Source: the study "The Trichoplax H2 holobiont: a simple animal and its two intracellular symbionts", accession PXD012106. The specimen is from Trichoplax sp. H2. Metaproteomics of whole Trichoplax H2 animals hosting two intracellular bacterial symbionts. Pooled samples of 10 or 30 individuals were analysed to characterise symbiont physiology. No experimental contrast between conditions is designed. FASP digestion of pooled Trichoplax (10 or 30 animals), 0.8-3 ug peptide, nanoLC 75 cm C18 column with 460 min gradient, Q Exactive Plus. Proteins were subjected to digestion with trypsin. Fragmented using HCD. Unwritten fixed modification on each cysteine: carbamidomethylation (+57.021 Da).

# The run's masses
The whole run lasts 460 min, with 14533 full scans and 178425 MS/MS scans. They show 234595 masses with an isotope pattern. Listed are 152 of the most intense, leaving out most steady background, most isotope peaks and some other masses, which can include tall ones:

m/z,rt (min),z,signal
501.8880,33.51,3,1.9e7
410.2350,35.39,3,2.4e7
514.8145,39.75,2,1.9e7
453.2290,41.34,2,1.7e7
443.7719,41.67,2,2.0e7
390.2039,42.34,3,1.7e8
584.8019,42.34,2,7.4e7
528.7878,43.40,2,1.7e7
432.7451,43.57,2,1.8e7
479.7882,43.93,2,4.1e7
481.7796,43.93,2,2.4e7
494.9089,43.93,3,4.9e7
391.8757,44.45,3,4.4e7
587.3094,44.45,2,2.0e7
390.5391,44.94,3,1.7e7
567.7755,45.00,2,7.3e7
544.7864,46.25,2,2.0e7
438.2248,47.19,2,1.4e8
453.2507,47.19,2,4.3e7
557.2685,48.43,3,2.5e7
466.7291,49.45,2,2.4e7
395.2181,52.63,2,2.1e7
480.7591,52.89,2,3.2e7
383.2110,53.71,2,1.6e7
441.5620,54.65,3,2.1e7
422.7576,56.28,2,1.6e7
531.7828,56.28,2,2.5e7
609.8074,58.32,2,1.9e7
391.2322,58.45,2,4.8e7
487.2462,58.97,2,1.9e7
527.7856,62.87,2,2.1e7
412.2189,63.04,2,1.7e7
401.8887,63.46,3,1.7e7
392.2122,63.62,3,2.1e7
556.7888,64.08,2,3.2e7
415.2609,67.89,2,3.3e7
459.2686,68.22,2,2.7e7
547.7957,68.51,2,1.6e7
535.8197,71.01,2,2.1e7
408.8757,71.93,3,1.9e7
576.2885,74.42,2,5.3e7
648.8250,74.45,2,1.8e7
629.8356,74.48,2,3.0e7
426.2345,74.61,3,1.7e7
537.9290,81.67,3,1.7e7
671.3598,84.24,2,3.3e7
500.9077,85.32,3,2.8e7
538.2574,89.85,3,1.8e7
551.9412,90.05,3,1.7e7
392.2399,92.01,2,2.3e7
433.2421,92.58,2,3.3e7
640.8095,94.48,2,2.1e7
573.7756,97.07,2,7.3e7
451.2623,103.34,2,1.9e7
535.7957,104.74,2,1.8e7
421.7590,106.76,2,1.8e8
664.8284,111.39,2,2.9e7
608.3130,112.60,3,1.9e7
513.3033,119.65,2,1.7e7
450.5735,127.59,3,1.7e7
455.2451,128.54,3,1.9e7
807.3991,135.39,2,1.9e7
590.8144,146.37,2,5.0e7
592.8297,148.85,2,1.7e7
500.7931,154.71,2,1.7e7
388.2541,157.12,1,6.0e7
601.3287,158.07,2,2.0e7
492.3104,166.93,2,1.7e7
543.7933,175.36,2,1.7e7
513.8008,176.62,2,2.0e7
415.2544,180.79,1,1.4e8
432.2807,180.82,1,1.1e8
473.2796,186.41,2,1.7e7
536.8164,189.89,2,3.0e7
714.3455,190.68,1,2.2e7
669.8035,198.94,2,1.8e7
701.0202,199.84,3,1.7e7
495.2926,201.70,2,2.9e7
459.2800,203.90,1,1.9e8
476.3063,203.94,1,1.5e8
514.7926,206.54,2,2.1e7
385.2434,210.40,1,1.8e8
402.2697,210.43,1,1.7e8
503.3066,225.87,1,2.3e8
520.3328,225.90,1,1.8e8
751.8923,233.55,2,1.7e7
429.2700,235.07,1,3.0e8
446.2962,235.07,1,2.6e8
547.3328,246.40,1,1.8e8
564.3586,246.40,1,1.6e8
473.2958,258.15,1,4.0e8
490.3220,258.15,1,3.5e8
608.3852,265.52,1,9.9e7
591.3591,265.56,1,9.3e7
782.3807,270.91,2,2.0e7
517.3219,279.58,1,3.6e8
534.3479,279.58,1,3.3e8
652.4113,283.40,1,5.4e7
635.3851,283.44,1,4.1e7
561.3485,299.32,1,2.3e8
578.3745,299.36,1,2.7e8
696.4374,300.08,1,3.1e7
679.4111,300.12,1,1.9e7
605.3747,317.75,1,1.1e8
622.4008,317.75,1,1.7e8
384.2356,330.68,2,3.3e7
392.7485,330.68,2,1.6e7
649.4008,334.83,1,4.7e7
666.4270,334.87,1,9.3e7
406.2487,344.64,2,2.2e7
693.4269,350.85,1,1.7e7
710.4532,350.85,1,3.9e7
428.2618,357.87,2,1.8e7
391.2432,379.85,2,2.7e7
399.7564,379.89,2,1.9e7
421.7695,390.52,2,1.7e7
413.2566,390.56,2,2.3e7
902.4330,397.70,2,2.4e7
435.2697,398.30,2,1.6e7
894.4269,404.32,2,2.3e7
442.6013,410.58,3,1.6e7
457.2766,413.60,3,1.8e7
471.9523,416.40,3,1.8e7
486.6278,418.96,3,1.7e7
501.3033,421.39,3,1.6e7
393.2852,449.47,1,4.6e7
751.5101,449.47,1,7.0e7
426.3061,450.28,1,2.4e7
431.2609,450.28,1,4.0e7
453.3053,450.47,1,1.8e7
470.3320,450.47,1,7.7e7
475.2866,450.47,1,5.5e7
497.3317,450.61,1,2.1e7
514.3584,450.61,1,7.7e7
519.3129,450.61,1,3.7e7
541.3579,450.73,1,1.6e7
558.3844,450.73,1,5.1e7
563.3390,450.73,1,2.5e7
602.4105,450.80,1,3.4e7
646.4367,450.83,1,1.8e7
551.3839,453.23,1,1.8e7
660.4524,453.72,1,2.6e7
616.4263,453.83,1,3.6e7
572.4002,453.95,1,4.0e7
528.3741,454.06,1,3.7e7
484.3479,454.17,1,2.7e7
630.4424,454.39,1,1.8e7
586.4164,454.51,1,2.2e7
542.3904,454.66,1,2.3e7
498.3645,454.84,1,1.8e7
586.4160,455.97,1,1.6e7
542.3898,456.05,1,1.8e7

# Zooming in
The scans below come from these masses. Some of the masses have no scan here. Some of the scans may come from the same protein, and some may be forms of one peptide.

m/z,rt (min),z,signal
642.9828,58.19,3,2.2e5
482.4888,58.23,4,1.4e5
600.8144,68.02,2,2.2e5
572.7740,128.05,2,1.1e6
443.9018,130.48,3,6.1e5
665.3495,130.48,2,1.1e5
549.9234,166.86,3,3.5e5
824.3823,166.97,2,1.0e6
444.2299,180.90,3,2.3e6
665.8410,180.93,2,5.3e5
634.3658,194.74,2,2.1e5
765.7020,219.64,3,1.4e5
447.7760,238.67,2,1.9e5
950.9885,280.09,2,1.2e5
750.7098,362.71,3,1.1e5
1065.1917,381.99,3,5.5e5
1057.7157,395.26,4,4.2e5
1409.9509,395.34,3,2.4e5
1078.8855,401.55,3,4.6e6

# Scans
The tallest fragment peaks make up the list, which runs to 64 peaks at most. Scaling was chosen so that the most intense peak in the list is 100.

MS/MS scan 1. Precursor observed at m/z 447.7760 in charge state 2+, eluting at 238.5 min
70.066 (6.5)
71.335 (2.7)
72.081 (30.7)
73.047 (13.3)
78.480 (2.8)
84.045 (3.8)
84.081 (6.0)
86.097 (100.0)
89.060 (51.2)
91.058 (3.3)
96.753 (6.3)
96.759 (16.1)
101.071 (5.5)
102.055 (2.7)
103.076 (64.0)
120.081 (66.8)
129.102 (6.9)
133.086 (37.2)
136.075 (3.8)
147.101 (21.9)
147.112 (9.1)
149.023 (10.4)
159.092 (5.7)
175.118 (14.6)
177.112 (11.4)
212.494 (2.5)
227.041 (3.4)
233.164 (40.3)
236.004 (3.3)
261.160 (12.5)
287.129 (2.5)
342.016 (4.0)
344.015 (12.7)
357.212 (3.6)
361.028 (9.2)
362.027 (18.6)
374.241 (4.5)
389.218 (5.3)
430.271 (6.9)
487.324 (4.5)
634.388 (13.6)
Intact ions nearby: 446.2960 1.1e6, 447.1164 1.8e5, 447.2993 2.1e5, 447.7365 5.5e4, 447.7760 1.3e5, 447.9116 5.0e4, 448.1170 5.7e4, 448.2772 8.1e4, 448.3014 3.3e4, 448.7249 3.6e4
Putative peptide: LFFLQVK (0.60)
Fragment matches: 72.081 = imm V, 84.045 = imm Q-NH3, 84.081 = imm K-NH3, 86.097 = imm L/I, 101.071 = imm Q, 120.081 = imm F, 129.102 = y1-H2O, 147.112 = y1, 233.164 = a2, 261.160 = b2, 357.212 = y3-NH3, 374.241 = y3, 389.218 = int FLQ, 487.324 = y4, 634.388 = y5

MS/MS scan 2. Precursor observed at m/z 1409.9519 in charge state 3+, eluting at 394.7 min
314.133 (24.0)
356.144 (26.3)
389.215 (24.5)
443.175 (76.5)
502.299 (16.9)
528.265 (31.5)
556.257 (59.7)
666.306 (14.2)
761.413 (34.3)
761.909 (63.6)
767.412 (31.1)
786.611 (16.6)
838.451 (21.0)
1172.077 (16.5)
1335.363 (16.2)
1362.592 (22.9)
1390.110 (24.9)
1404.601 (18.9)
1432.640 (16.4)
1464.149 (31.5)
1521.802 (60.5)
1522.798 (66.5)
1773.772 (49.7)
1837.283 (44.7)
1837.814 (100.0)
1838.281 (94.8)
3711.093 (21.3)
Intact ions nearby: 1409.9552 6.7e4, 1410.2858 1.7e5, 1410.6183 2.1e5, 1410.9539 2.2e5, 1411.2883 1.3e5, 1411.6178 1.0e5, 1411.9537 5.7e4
Putative peptide: SPEEIGAGDQGMMFGYATDEAEECMPLTCVLAHQLNQK (0.60)
Source protein: S-adenosylmethionine synthase (TRIADDRAFT_64181, B3S5D6, Trichoplax adhaerens), if the peptide is right
Fragment matches: 314.133 = b3, 356.144 = int PEE, 389.215 = y3, 443.175 = b4, 502.299 = y4, 528.265 = a5, 556.257 = b5, 666.306 = b7-H2O, 761.413 = y13++, 767.412 = y6, 838.451 = y7, 1521.802 = y13, 1522.798 = y13 isotope

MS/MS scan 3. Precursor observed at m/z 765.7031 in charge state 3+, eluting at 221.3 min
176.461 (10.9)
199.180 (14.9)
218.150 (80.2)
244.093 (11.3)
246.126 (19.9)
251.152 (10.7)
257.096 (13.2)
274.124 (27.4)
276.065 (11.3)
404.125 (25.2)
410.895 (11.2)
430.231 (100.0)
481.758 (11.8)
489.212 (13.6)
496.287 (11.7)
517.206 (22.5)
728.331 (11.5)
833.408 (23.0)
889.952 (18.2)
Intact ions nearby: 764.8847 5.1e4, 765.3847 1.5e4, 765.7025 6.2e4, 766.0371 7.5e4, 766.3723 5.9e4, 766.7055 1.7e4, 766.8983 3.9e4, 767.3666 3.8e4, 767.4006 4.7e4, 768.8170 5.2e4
Putative peptide: ICDQISDAVLDAHLAQDPDAK (0.90)
Source protein: S-adenosylmethionine synthase (TRIADDRAFT_64181, B3S5D6, Trichoplax adhaerens)
Fragment matches: 218.150 = y2, 244.093 = int DQ, 246.126 = a2, 251.152 = int HL, 274.124 = b2, 276.065 = int CD, 404.125 = int CDQ, 430.231 = y4, 489.212 = a4, 517.206 = b4, 833.408 = y16++, 889.952 = y17++

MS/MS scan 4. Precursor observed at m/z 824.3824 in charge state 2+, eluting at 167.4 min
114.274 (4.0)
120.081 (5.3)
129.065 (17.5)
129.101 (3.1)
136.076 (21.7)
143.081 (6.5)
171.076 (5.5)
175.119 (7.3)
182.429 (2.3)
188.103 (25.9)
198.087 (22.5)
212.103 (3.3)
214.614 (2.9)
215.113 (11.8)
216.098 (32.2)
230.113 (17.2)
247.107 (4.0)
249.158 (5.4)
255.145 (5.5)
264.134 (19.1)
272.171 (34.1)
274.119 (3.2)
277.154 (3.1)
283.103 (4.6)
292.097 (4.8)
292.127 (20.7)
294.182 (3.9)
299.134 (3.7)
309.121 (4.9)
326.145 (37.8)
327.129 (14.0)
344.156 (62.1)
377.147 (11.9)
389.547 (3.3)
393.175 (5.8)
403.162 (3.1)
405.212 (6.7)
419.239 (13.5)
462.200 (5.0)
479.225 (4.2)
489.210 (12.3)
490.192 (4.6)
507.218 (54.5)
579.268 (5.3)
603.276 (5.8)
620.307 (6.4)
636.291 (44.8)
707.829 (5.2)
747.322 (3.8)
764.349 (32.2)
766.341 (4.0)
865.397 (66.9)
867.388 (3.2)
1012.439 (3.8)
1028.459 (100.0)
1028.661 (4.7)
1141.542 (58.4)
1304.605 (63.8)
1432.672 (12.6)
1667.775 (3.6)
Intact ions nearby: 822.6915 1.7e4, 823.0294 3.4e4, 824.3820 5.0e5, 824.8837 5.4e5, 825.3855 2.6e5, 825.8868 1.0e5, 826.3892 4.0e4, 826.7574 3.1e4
Putative peptide: NTQYIYTQGCFPR (0.99)
Source protein: Tetraspanin (TRIADDRAFT_58643, B3S398, Trichoplax adhaerens)
Fragment matches: 120.081 = imm F, 136.076 = imm Y, 175.119 = y1, 188.103 = a2, 198.087 = b2-H2O, 212.103 = int TQ-H2O, 216.098 = b2, 230.113 = int TQ, 249.158 = int YI-CO, 255.145 = y2-NH3, 264.134 = int QY-CO, 272.171 = y2, 277.154 = int YI, 292.127 = int QY, 326.145 = b3-H2O, 327.129 = b3-NH3, 344.156 = b3, 393.175 = int TQY, 405.212 = int QYI, 419.239 = y3, 479.225 = a4, 489.210 = b4-H2O, 490.192 = b4-NH3, 507.218 = b4, 579.268 = y4, 603.276 = b5-NH3, 620.307 = b5, 636.291 = y5, 707.829 = y11-H2O++, 747.322 = y6-NH3, 764.349 = y6, 766.341 = b6-NH3, 865.397 = y7, 867.388 = b7-NH3, 1028.459 = y8, 1141.542 = y9, 1304.605 = y10, 1432.672 = y11

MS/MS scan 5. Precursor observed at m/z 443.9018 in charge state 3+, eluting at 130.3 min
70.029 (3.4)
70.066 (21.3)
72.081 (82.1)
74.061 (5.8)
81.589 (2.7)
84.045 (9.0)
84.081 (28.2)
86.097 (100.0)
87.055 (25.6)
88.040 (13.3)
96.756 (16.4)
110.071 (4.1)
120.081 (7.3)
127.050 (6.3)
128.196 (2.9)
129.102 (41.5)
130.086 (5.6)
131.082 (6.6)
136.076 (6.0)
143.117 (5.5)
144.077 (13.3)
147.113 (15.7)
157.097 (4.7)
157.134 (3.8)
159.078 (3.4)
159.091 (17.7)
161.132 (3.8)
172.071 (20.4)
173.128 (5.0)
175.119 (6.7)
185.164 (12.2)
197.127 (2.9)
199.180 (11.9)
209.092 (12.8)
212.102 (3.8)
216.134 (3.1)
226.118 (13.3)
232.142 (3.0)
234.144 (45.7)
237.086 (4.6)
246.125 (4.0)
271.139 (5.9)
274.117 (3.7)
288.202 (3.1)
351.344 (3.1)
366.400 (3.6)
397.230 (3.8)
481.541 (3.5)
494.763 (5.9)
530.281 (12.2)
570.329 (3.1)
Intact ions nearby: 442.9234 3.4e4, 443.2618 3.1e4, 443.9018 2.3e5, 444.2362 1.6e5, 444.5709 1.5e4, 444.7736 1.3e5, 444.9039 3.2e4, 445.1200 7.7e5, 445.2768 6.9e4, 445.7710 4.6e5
Putative peptide: NGVASWLRPDSK (0.90)
Source protein: S-adenosylmethionine synthase (TRIADDRAFT_64181, B3S5D6, Trichoplax adhaerens)
Fragment matches: 70.066 = imm P, 72.081 = imm V, 74.061 = y1++, 84.081 = imm K-NH3, 86.097 = imm L/I, 87.055 = a1, 88.040 = imm D, 129.102 = y1-H2O, 130.086 = y1-NH3, 144.077 = a2, 147.113 = y1, 157.097 = int GV, 159.091 = imm W, 172.071 = b2, 216.134 = y2-H2O, 234.144 = y2, 246.125 = int SW-CO, 271.139 = b3, 274.117 = int SW, 494.763 = y8++, 530.281 = y9++

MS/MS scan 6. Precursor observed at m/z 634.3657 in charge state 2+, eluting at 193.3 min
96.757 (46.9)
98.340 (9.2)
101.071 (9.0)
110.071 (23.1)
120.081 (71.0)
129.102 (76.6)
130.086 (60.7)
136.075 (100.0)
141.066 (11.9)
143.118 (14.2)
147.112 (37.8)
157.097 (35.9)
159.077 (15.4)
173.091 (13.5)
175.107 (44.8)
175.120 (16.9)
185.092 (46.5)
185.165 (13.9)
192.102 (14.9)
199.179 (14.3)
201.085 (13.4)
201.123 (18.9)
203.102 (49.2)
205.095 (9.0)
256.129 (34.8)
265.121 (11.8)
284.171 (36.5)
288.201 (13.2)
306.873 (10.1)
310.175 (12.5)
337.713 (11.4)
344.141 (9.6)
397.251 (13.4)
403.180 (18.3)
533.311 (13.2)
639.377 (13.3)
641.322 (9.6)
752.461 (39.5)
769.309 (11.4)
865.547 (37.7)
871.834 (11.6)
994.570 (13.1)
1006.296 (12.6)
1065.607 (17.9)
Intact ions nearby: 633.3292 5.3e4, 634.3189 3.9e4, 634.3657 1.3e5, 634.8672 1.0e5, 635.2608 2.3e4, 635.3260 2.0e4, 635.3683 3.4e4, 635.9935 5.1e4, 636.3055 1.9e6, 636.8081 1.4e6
Putative peptide: TTAELLEIIHK (0.99)
Source protein: S-adenosylmethionine synthase (TRIADDRAFT_64181, B3S5D6, Trichoplax adhaerens)
Fragment matches: 110.071 = imm H, 129.102 = y1-H2O, 130.086 = y1-NH3, 147.112 = y1, 173.091 = int TA, 175.107 = a2, 185.092 = b2-H2O, 201.085 = int AE, 203.102 = b2, 256.129 = b3-H2O, 284.171 = y2, 397.251 = y3, 403.180 = b4, 533.311 = y9++, 639.377 = y5, 752.461 = y6, 865.547 = y7

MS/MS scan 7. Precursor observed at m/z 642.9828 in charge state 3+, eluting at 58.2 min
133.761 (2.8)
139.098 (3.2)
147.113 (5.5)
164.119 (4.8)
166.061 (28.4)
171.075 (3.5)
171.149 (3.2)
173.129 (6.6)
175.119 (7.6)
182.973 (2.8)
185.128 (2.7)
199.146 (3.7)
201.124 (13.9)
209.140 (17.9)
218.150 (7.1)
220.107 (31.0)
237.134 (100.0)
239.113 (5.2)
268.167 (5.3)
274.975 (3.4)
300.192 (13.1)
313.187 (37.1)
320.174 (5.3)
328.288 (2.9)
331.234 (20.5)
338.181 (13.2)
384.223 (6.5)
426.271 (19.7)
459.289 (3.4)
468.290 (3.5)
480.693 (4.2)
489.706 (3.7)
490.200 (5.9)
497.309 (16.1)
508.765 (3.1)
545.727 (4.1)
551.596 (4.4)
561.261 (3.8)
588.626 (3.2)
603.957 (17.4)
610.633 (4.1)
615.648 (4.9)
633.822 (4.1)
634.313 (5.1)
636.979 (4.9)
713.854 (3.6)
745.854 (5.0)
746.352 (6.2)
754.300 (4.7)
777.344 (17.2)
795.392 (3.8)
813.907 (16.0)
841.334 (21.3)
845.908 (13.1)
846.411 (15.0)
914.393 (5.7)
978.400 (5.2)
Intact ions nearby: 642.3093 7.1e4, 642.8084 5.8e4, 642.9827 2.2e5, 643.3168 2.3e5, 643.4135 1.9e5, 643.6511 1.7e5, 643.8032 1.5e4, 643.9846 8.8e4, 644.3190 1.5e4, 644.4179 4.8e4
Putative peptide: VHTVVVSVQHSESM[Oxidation]SER (0.90)
Source protein: S-adenosylmethionine synthase (TRIADDRAFT_64181, B3S5D6, Trichoplax adhaerens)
Fragment matches: 175.119 = y1, 209.140 = a2, 237.134 = b2, 300.192 = int TVV, 320.174 = b3-H2O, 338.181 = b3, 480.693 = y8-H2O++, 489.706 = y8++, 561.261 = y5-CH4SO, 636.979 = p-H2O+++, 713.854 = y13-CH4SO++, 745.854 = y13++, 746.352 = y13++ isotope, 754.300 = y6, 795.392 = y14++, 813.907 = y15-CH4SO++, 841.334 = y7, 845.908 = y15++, 846.411 = y15++ isotope, 914.393 = y8-CH4SO, 978.400 = y8

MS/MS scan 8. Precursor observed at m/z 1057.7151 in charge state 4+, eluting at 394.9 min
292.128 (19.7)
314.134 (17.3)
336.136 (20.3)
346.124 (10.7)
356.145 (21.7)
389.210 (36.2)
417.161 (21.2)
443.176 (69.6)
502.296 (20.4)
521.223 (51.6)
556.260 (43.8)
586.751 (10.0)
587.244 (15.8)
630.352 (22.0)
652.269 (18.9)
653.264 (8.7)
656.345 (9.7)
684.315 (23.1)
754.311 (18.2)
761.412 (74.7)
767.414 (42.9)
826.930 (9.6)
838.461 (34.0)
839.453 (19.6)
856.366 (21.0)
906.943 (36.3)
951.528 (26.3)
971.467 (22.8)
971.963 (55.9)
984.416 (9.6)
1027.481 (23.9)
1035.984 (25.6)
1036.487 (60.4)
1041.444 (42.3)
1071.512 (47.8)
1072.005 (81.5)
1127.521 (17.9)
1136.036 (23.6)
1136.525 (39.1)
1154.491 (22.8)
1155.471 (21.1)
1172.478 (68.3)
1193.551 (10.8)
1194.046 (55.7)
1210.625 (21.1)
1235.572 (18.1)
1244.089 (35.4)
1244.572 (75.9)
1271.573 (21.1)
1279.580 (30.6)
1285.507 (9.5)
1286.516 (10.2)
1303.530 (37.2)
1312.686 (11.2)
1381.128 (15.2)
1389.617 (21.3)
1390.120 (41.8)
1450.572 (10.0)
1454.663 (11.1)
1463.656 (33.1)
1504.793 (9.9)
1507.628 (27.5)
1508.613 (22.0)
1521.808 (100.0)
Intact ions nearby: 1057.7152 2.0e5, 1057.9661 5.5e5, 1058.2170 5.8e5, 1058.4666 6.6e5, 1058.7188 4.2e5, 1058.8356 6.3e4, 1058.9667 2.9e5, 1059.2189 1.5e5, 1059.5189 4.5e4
Putative peptide: SPEEIGAGDQGMMFGYATDEAEECMPLTCVLAHQLNQK (0.99)
Source protein: S-adenosylmethionine synthase (TRIADDRAFT_64181, B3S5D6, Trichoplax adhaerens)
Fragment matches: 292.128 = int GYA, 314.134 = b3, 336.136 = int MFG, 346.124 = int TDE, 356.145 = int PEE, 389.210 = y3, 417.161 = int ATDE, 443.176 = b4, 502.296 = y4, 556.260 = b5, 630.352 = y5, 656.345 = y11++, 684.315 = b7, 761.412 = y13++, 767.414 = y6, 826.930 = y14++, 838.461 = y7, 856.366 = b9, 906.943 = y15++, 951.528 = y8, 971.467 = y16++, 984.416 = b10, 1027.481 = y17-NH3++, 1035.984 = y17++, 1036.487 = y17++ isotope, 1041.444 = b11, 1071.512 = y18++, 1072.005 = y18++ isotope, 1127.521 = y19-NH3++, 1136.036 = y19++, 1154.491 = b12-H2O, 1155.471 = b12-NH3, 1172.478 = b12, 1193.551 = y20++, 1210.625 = y10, 1235.572 = y21-NH3++, 1244.089 = y21++, 1279.580 = y22++, 1285.507 = b13-H2O, 1286.516 = b13-NH3, 1303.530 = b13, 1381.128 = y24-NH3++, 1389.617 = y24++, 1390.120 = y24++ isotope, 1450.572 = b14, 1454.663 = y25-NH3++, 1504.793 = y13-NH3, 1507.628 = b15, 1521.808 = y13

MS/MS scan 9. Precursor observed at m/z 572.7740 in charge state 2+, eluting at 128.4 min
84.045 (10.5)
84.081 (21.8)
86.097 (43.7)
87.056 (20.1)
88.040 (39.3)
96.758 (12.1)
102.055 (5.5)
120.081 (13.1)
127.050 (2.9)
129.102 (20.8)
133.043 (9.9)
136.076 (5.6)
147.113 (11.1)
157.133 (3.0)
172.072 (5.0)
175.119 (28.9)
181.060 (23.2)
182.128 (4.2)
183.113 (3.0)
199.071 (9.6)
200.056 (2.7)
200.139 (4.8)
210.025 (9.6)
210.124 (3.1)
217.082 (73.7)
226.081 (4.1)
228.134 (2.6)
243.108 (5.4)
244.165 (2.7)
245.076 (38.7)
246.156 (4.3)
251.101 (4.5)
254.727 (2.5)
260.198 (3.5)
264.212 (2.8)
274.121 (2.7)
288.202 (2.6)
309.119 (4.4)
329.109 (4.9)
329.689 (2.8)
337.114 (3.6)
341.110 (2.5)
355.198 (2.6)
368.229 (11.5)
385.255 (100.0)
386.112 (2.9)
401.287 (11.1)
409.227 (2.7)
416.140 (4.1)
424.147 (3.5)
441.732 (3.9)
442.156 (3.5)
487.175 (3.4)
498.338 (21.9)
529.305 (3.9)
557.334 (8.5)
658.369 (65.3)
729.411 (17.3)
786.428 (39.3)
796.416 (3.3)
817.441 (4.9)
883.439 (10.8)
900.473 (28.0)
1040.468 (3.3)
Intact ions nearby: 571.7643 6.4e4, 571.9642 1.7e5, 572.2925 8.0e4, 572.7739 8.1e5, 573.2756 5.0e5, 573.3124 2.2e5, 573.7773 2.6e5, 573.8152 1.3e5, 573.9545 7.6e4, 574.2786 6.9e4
Putative peptide: DENGACIPLR (0.99)
Source protein: S-adenosylmethionine synthase (TRIADDRAFT_64181, B3S5D6, Trichoplax adhaerens)
Fragment matches: 84.045 = imm E-H2O, 86.097 = imm L/I, 87.056 = imm N, 88.040 = a1, 102.055 = imm E, 133.043 = imm C(cam), 172.072 = int NG, 175.119 = y1, 217.082 = a2, 243.108 = int NGA, 245.076 = b2, 274.121 = int CI, 288.202 = y2, 329.689 = y5++, 341.110 = b3-H2O, 368.229 = y3-NH3, 385.255 = y3, 416.140 = b4, 487.175 = b5, 498.338 = y4, 658.369 = y5, 729.411 = y6, 786.428 = y7, 883.439 = y8-NH3, 900.473 = y8

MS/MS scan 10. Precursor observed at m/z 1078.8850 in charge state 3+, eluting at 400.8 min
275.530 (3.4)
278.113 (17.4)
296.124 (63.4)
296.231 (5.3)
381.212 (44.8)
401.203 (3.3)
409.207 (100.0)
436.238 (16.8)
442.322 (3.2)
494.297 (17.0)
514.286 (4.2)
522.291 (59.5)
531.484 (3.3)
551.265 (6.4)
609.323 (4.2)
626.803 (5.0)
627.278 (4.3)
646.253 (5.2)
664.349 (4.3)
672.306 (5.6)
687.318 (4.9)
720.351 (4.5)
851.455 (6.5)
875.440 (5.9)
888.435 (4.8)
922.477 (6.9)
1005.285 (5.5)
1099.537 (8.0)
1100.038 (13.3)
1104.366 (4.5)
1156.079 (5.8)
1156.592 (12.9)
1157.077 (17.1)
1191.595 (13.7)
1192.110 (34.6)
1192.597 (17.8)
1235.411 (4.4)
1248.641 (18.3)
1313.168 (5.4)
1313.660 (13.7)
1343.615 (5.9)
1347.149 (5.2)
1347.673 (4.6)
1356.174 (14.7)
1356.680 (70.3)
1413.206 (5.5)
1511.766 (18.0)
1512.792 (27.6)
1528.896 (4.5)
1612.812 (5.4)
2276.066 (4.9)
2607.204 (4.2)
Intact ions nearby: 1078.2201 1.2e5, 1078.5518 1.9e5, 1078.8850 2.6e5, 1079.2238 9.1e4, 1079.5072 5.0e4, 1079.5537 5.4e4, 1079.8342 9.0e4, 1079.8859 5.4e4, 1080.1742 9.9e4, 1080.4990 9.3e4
Putative peptide: not identified

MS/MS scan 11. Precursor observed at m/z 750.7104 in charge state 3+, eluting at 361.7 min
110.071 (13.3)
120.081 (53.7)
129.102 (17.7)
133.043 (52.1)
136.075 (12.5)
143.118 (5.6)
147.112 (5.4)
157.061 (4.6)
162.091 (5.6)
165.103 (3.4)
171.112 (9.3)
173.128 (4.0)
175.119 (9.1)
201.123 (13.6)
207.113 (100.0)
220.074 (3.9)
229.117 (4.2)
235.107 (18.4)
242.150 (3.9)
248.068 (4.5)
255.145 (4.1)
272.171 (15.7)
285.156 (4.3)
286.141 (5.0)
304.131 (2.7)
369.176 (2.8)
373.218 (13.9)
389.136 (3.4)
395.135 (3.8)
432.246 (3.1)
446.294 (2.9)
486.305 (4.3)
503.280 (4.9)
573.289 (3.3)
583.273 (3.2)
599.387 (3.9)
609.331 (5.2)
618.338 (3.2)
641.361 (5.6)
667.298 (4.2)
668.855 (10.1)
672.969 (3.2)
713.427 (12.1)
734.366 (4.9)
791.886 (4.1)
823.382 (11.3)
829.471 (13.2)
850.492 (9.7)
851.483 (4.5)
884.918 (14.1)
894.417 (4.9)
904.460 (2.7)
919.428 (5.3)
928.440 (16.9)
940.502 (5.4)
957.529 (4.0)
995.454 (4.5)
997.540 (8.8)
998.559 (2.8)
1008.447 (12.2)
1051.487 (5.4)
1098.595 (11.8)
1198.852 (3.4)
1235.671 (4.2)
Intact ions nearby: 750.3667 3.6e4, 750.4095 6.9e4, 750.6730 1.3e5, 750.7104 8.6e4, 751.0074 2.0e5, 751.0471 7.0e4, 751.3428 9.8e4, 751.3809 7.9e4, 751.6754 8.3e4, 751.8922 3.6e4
Putative peptide: DLGLKNPIFQETASYGHFGR (0.90)
Source protein: S-adenosylmethionine synthase (TRIADDRAFT_64181, B3S5D6, Trichoplax adhaerens)
Fragment matches: 110.071 = imm H, 120.081 = imm F, 136.075 = imm Y, 175.119 = y1, 201.123 = a2, 229.117 = b2, 286.141 = b3, 573.289 = y5, 641.361 = b6, 823.382 = y7, 851.483 = b8, 894.417 = y8, 995.454 = y9, 998.559 = b9
Likely interfering peptide: SFCSGEDMTHTFHNLLTPR/3 at m/z 750.67, with 235.107 = b2, 272.171 = y2, 373.218 = y3, 395.135 = b3, 486.305 = y4, 599.387 = y5, 713.427 = y6, 850.492 = y7, 1098.595 = y9

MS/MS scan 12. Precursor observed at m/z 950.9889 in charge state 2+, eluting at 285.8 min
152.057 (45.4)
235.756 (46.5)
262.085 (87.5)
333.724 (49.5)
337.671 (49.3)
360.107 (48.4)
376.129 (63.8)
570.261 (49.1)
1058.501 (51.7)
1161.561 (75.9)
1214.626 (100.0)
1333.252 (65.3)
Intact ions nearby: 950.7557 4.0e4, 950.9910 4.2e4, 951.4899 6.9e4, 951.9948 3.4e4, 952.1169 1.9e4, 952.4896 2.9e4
Putative peptide: TCNVLVALEEQSPEIAK (0.60)
Source protein: S-adenosylmethionine synthase (TRIADDRAFT_64181, B3S5D6, Trichoplax adhaerens), if the peptide is right
Fragment matches: 262.085 = b2, 376.129 = b3, 570.261 = b5-H2O, 1214.626 = y11

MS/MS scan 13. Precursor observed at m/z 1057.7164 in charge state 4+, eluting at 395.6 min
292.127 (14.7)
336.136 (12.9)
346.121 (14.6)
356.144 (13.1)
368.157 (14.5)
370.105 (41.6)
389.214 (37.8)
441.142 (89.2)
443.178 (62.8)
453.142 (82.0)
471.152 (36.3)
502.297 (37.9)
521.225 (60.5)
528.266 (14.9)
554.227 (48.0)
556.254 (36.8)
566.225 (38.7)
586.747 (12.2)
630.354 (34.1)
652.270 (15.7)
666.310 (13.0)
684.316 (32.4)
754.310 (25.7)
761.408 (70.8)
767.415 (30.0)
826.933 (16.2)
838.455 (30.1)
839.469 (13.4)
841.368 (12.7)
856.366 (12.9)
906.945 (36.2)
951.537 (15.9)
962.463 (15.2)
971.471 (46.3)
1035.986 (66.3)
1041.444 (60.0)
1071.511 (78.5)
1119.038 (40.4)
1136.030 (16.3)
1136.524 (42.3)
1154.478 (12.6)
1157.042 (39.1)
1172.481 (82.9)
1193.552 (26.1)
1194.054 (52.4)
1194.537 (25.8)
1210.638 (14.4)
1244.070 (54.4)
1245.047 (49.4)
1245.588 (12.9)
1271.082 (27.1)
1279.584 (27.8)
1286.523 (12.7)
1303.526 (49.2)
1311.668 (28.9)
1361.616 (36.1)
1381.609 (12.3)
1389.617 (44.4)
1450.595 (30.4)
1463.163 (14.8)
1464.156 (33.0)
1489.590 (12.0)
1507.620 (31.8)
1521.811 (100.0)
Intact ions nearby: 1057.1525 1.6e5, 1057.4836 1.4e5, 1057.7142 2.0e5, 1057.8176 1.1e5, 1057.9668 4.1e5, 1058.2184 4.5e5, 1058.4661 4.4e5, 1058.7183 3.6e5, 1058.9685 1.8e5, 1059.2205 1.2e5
Same precursor as scan 8. Recurring here: scan 8's y16++, y17++, y18++, y19++, y20++, y21++, y22++ and y24++.
Putative peptide: SPEEIGAGDQGMMFGYATDEAEECMPLTCVLAHQLNQK (0.98)
Source protein: S-adenosylmethionine synthase (TRIADDRAFT_64181, B3S5D6, Trichoplax adhaerens)
Fragment matches: 292.127 = int GYA, 336.136 = int MFG, 346.121 = int TDE, 356.144 = int PEE, 368.157 = int FGY, 389.214 = y3, 443.178 = b4, 502.297 = y4, 528.266 = a5, 556.254 = b5, 630.354 = y5, 666.310 = b7-H2O, 684.316 = b7, 761.408 = y13++, 767.415 = y6, 826.933 = y14++, 838.455 = y7, 856.366 = b9, 906.945 = y15++, 951.537 = y8, 962.463 = y16-H2O++, 971.471 = y16++, 1035.986 = y17++, 1041.444 = b11, 1071.511 = y18++, 1136.030 = y19++, 1136.524 = y19++ isotope, 1154.478 = b12-H2O, 1172.481 = b12, 1193.552 = y20++, 1194.054 = y20++ isotope, 1210.638 = y10, 1244.070 = y21++, 1271.082 = y22-NH3++, 1279.584 = y22++, 1303.526 = b13, 1311.668 = y11, 1389.617 = y24++, 1450.595 = b14, 1463.163 = y25++, 1489.590 = b15-H2O, 1507.620 = b15, 1521.811 = y13

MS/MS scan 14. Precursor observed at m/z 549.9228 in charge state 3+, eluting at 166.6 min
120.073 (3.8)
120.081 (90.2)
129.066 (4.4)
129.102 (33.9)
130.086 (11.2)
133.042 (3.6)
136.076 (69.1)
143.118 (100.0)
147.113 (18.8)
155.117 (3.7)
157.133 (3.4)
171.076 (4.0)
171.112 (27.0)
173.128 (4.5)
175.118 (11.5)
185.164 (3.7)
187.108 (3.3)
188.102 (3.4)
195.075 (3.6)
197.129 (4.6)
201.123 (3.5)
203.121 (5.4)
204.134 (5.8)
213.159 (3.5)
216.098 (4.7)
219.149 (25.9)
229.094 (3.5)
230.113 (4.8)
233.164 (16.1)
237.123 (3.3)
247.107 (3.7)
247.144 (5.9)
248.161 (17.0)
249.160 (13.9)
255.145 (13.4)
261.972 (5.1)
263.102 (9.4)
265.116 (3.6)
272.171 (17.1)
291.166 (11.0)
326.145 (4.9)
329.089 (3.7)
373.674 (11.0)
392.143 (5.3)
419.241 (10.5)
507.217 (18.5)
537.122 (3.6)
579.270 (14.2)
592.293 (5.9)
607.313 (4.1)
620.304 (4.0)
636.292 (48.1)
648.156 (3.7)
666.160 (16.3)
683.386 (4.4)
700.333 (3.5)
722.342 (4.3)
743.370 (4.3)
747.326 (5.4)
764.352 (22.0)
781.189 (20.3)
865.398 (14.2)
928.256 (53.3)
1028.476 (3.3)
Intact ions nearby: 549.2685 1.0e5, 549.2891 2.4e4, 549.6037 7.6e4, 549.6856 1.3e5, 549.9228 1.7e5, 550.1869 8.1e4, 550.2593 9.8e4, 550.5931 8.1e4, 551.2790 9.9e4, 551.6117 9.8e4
The same neutral mass as scan 4, at another charge. Shared peaks include scan 4's b5, y1, y2, y3, y4, y5, y6 and y7.
Putative peptide: NTQYIYTQGCFPR (0.99)
Source protein: Tetraspanin (TRIADDRAFT_58643, B3S398, Trichoplax adhaerens)
Fragment matches: 120.081 = imm F, 133.042 = imm C(cam), 136.076 = imm Y, 175.118 = y1, 188.102 = a2, 216.098 = b2, 230.113 = int TQ, 237.123 = int YT-CO, 247.107 = int YT-H2O, 255.145 = y2-NH3, 265.116 = int YT, 272.171 = y2, 326.145 = b3-H2O, 419.241 = y3, 507.217 = b4, 579.270 = y4, 620.304 = b5, 636.292 = y5, 747.326 = y6-NH3, 764.352 = y6, 865.398 = y7

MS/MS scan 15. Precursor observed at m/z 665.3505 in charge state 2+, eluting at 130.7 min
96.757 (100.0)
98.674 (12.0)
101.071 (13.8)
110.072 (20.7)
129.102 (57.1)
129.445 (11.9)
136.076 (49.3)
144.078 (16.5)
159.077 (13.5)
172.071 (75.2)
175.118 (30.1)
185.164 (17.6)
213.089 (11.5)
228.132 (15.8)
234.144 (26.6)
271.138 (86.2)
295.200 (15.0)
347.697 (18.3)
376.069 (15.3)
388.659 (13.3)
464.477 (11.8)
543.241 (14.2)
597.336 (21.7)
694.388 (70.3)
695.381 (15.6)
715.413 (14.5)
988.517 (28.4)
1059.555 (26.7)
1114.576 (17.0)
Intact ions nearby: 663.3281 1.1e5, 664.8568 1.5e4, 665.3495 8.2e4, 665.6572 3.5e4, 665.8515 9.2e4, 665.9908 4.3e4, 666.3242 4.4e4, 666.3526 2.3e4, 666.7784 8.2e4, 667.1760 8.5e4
The same neutral mass as scan 5, in a different charge state and at about the same time. Recurring here: that scan's b2, b3 and y2.
Putative peptide: NGVASWLRPDSK (0.90)
Source protein: S-adenosylmethionine synthase (TRIADDRAFT_64181, B3S5D6, Trichoplax adhaerens)
Fragment matches: 129.102 = y1-H2O, 144.078 = a2, 172.071 = b2, 228.132 = int GVA, 234.144 = y2, 271.138 = b3, 715.413 = y6, 988.517 = y8, 1059.555 = y9

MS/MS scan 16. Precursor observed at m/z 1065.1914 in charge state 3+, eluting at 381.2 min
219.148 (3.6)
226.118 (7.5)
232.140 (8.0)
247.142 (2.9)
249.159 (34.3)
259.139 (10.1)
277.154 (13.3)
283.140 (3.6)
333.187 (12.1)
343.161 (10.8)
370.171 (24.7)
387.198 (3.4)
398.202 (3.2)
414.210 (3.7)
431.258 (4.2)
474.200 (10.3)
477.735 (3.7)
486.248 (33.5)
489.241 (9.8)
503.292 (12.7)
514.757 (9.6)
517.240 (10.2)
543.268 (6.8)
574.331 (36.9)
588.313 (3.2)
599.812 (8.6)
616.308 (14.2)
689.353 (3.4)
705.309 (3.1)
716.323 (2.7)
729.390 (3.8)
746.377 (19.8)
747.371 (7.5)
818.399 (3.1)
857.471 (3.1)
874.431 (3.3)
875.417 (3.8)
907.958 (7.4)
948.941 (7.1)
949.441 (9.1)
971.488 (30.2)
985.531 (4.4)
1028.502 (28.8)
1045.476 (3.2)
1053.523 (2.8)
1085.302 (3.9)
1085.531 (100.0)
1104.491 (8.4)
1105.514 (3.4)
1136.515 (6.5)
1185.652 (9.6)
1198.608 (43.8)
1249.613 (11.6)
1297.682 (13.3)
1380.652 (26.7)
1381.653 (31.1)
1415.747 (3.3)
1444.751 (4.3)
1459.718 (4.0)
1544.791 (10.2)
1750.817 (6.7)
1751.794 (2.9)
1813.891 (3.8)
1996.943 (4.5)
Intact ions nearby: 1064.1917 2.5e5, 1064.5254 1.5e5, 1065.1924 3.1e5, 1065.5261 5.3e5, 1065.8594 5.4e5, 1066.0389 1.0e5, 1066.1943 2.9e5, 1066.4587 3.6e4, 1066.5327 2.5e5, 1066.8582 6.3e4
Putative peptide: YITDETIYHIMPSGQFVIGGPQGDAGLTGR (0.99)
Source protein: S-adenosylmethionine synthase (TRIADDRAFT_64181, B3S5D6, Trichoplax adhaerens)
Fragment matches: 219.148 = int FV-CO, 226.118 = int PQ, 232.140 = y2, 247.142 = int FV, 249.159 = a2, 277.154 = b2, 283.140 = int GPQ, 333.187 = y3, 370.171 = int PSGQ, 414.210 = int IYH, 477.735 = y10-NH3++, 486.248 = y10++, 503.292 = y5, 514.757 = y11++, 517.240 = int PSGQF, 543.268 = y12++, 574.331 = y6, 599.812 = y13++, 616.308 = b10-H2O++, 689.353 = y7, 705.309 = b6-H2O, 746.377 = y8, 818.399 = b7-H2O, 874.431 = y9, 875.417 = b15++, 948.941 = b16++, 949.441 = b16++ isotope, 971.488 = y10, 1028.502 = y11, 1085.531 = y12, 1136.515 = b9, 1198.608 = y13, 1249.613 = b10, 1297.682 = y14, 1380.652 = b11, 1381.653 = b11 isotope, 1444.751 = y15
Likely interfering peptide: DLNMIETEVTGAANAAVNVAK/2 at m/z 1066.04, with 343.161 = b3, 431.258 = y4, 474.200 = b4, 716.323 = b6, 1185.652 = y13, 1415.747 = y15, 1544.791 = y16

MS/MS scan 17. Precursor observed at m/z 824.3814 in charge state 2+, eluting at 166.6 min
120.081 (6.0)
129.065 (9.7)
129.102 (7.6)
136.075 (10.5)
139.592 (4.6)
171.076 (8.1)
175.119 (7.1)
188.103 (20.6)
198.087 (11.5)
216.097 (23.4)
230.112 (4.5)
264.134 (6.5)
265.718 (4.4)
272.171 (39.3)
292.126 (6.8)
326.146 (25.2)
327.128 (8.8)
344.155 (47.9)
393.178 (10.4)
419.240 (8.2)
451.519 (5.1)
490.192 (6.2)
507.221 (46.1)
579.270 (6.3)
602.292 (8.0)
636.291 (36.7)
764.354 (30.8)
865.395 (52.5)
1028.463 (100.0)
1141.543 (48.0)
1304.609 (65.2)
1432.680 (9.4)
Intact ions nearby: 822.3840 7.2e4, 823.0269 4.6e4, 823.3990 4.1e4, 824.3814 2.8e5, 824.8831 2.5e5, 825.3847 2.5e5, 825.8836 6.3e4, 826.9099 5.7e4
Same neutral mass as scan 14, at another charge and at about the same time. Recurring here: that scan's b4, y1, y2, y3, y4, y5, y6 and y7.
Putative peptide: NTQYIYTQGCFPR (0.99)
Source protein: Tetraspanin (TRIADDRAFT_58643, B3S398, Trichoplax adhaerens)
Fragment matches: 120.081 = imm F, 136.075 = imm Y, 175.119 = y1, 188.103 = a2, 198.087 = b2-H2O, 216.097 = b2, 230.112 = int TQ, 264.134 = int QY-CO, 272.171 = y2, 292.126 = int QY, 326.146 = b3-H2O, 327.128 = b3-NH3, 344.155 = b3, 393.178 = int TQY, 419.240 = y3, 490.192 = b4-NH3, 507.221 = b4, 579.270 = y4, 602.292 = b5-H2O, 636.291 = y5, 764.354 = y6, 865.395 = y7, 1028.463 = y8, 1141.543 = y9, 1304.609 = y10

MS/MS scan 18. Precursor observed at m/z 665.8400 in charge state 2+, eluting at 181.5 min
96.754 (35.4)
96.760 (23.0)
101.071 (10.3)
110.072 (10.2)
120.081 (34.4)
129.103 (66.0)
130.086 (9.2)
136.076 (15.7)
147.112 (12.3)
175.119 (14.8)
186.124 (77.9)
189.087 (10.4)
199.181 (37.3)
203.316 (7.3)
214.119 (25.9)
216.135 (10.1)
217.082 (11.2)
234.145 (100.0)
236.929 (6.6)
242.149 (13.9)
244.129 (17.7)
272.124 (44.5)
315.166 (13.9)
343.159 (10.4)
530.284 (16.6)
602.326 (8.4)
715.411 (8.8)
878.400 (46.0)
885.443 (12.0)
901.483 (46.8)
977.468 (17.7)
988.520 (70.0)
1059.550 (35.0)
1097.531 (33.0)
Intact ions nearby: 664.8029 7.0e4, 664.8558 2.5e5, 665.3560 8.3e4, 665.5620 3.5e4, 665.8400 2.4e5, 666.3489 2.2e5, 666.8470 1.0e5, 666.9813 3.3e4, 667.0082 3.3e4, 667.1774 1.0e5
Relative to scan 15, this peptide measures about 0.98 Da heavier. Recurring here: scan 15's y2, y6, y8 and y9. Shifted by that mass: scan 15's b3 to 272.124.
Putative peptide: N[Deamidated]GVASWLRPDSK (0.95)
Source protein: S-adenosylmethionine synthase (TRIADDRAFT_64181, B3S5D6, Trichoplax adhaerens)
Fragment matches: 129.103 = y1-H2O, 130.086 = y1-NH3, 147.112 = y1, 216.135 = y2-H2O, 234.145 = y2, 244.129 = a3, 272.124 = b3, 315.166 = a4, 343.159 = b4, 530.284 = y9++, 602.326 = y5, 715.411 = y6, 885.443 = b8, 901.483 = y7, 988.520 = y8, 1059.550 = y9, 1097.531 = b10

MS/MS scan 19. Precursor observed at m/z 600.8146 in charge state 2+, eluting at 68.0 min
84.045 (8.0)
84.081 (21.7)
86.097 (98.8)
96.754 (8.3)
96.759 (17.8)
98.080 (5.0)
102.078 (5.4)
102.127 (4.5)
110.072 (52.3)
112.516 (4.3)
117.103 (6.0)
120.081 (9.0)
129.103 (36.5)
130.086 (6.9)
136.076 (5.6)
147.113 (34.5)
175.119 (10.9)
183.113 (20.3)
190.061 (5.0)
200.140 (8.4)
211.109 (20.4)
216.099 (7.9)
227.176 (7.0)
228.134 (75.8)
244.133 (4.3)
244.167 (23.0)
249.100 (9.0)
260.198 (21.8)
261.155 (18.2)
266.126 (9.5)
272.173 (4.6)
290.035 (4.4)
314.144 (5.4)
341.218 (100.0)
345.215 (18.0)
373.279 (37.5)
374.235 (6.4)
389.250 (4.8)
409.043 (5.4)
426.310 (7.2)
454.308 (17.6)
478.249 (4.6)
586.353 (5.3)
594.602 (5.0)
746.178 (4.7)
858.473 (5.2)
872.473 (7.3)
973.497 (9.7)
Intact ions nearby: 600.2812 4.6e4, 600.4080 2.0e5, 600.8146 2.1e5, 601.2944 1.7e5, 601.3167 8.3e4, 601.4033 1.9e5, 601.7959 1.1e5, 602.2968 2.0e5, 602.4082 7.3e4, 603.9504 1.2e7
Putative peptide: not identified

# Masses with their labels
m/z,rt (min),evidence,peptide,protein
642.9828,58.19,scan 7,VHTVVVSVQHSESM[Oxidation]SER,S-adenosylmethionine synthase (B3S5D6)
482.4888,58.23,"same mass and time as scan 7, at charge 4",VHTVVVSVQHSESM[Oxidation]SER,S-adenosylmethionine synthase (B3S5D6)
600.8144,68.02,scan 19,unknown,-
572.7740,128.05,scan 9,DENGACIPLR,S-adenosylmethionine synthase (B3S5D6)
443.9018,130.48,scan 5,NGVASWLRPDSK,S-adenosylmethionine synthase (B3S5D6)
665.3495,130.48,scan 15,NGVASWLRPDSK,S-adenosylmethionine synthase (B3S5D6)
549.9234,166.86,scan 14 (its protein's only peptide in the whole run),NTQYIYTQGCFPR,Tetraspanin (B3S398) (rests on one peptide)
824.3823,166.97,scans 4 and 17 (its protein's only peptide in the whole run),NTQYIYTQGCFPR,Tetraspanin (B3S398) (rests on one peptide)
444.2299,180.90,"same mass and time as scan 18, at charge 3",N[Deamidated]GVASWLRPDSK,S-adenosylmethionine synthase (B3S5D6)
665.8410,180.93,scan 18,N[Deamidated]GVASWLRPDSK,S-adenosylmethionine synthase (B3S5D6)
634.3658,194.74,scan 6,TTAELLEIIHK,S-adenosylmethionine synthase (B3S5D6)
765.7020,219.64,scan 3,ICDQISDAVLDAHLAQDPDAK,S-adenosylmethionine synthase (B3S5D6)
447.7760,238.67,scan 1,LFFLQVK (uncertain),-
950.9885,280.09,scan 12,TCNVLVALEEQSPEIAK (uncertain),"S-adenosylmethionine synthase (B3S5D6), if the peptide is right"
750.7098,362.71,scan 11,DLGLKNPIFQETASYGHFGR,S-adenosylmethionine synthase (B3S5D6)
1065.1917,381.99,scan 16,YITDETIYHIMPSGQFVIGGPQGDAGLTGR,S-adenosylmethionine synthase (B3S5D6)
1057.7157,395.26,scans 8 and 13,SPEEIGAGDQGMMFGYATDEAEECMPLTCVLAHQLNQK,S-adenosylmethionine synthase (B3S5D6)
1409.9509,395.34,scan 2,SPEEIGAGDQGMMFGYATDEAEECMPLTCVLAHQLNQK (uncertain),"S-adenosylmethionine synthase (B3S5D6), if the peptide is right"
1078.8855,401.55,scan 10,unknown,-

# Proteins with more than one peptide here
- Scans 3, 5, 6, 7, 8, 9, 11, 13, 15, 16 and 18: 8 peptides of S-adenosylmethionine synthase (TRIADDRAFT_64181, B3S5D6, Trichoplax adhaerens). These scans cover residues 27-47, 120-157, 164-175, 184-210, 231-260, 337-347 and 359-378 of its 391 residues. Scans 2 and 12 may belong here too.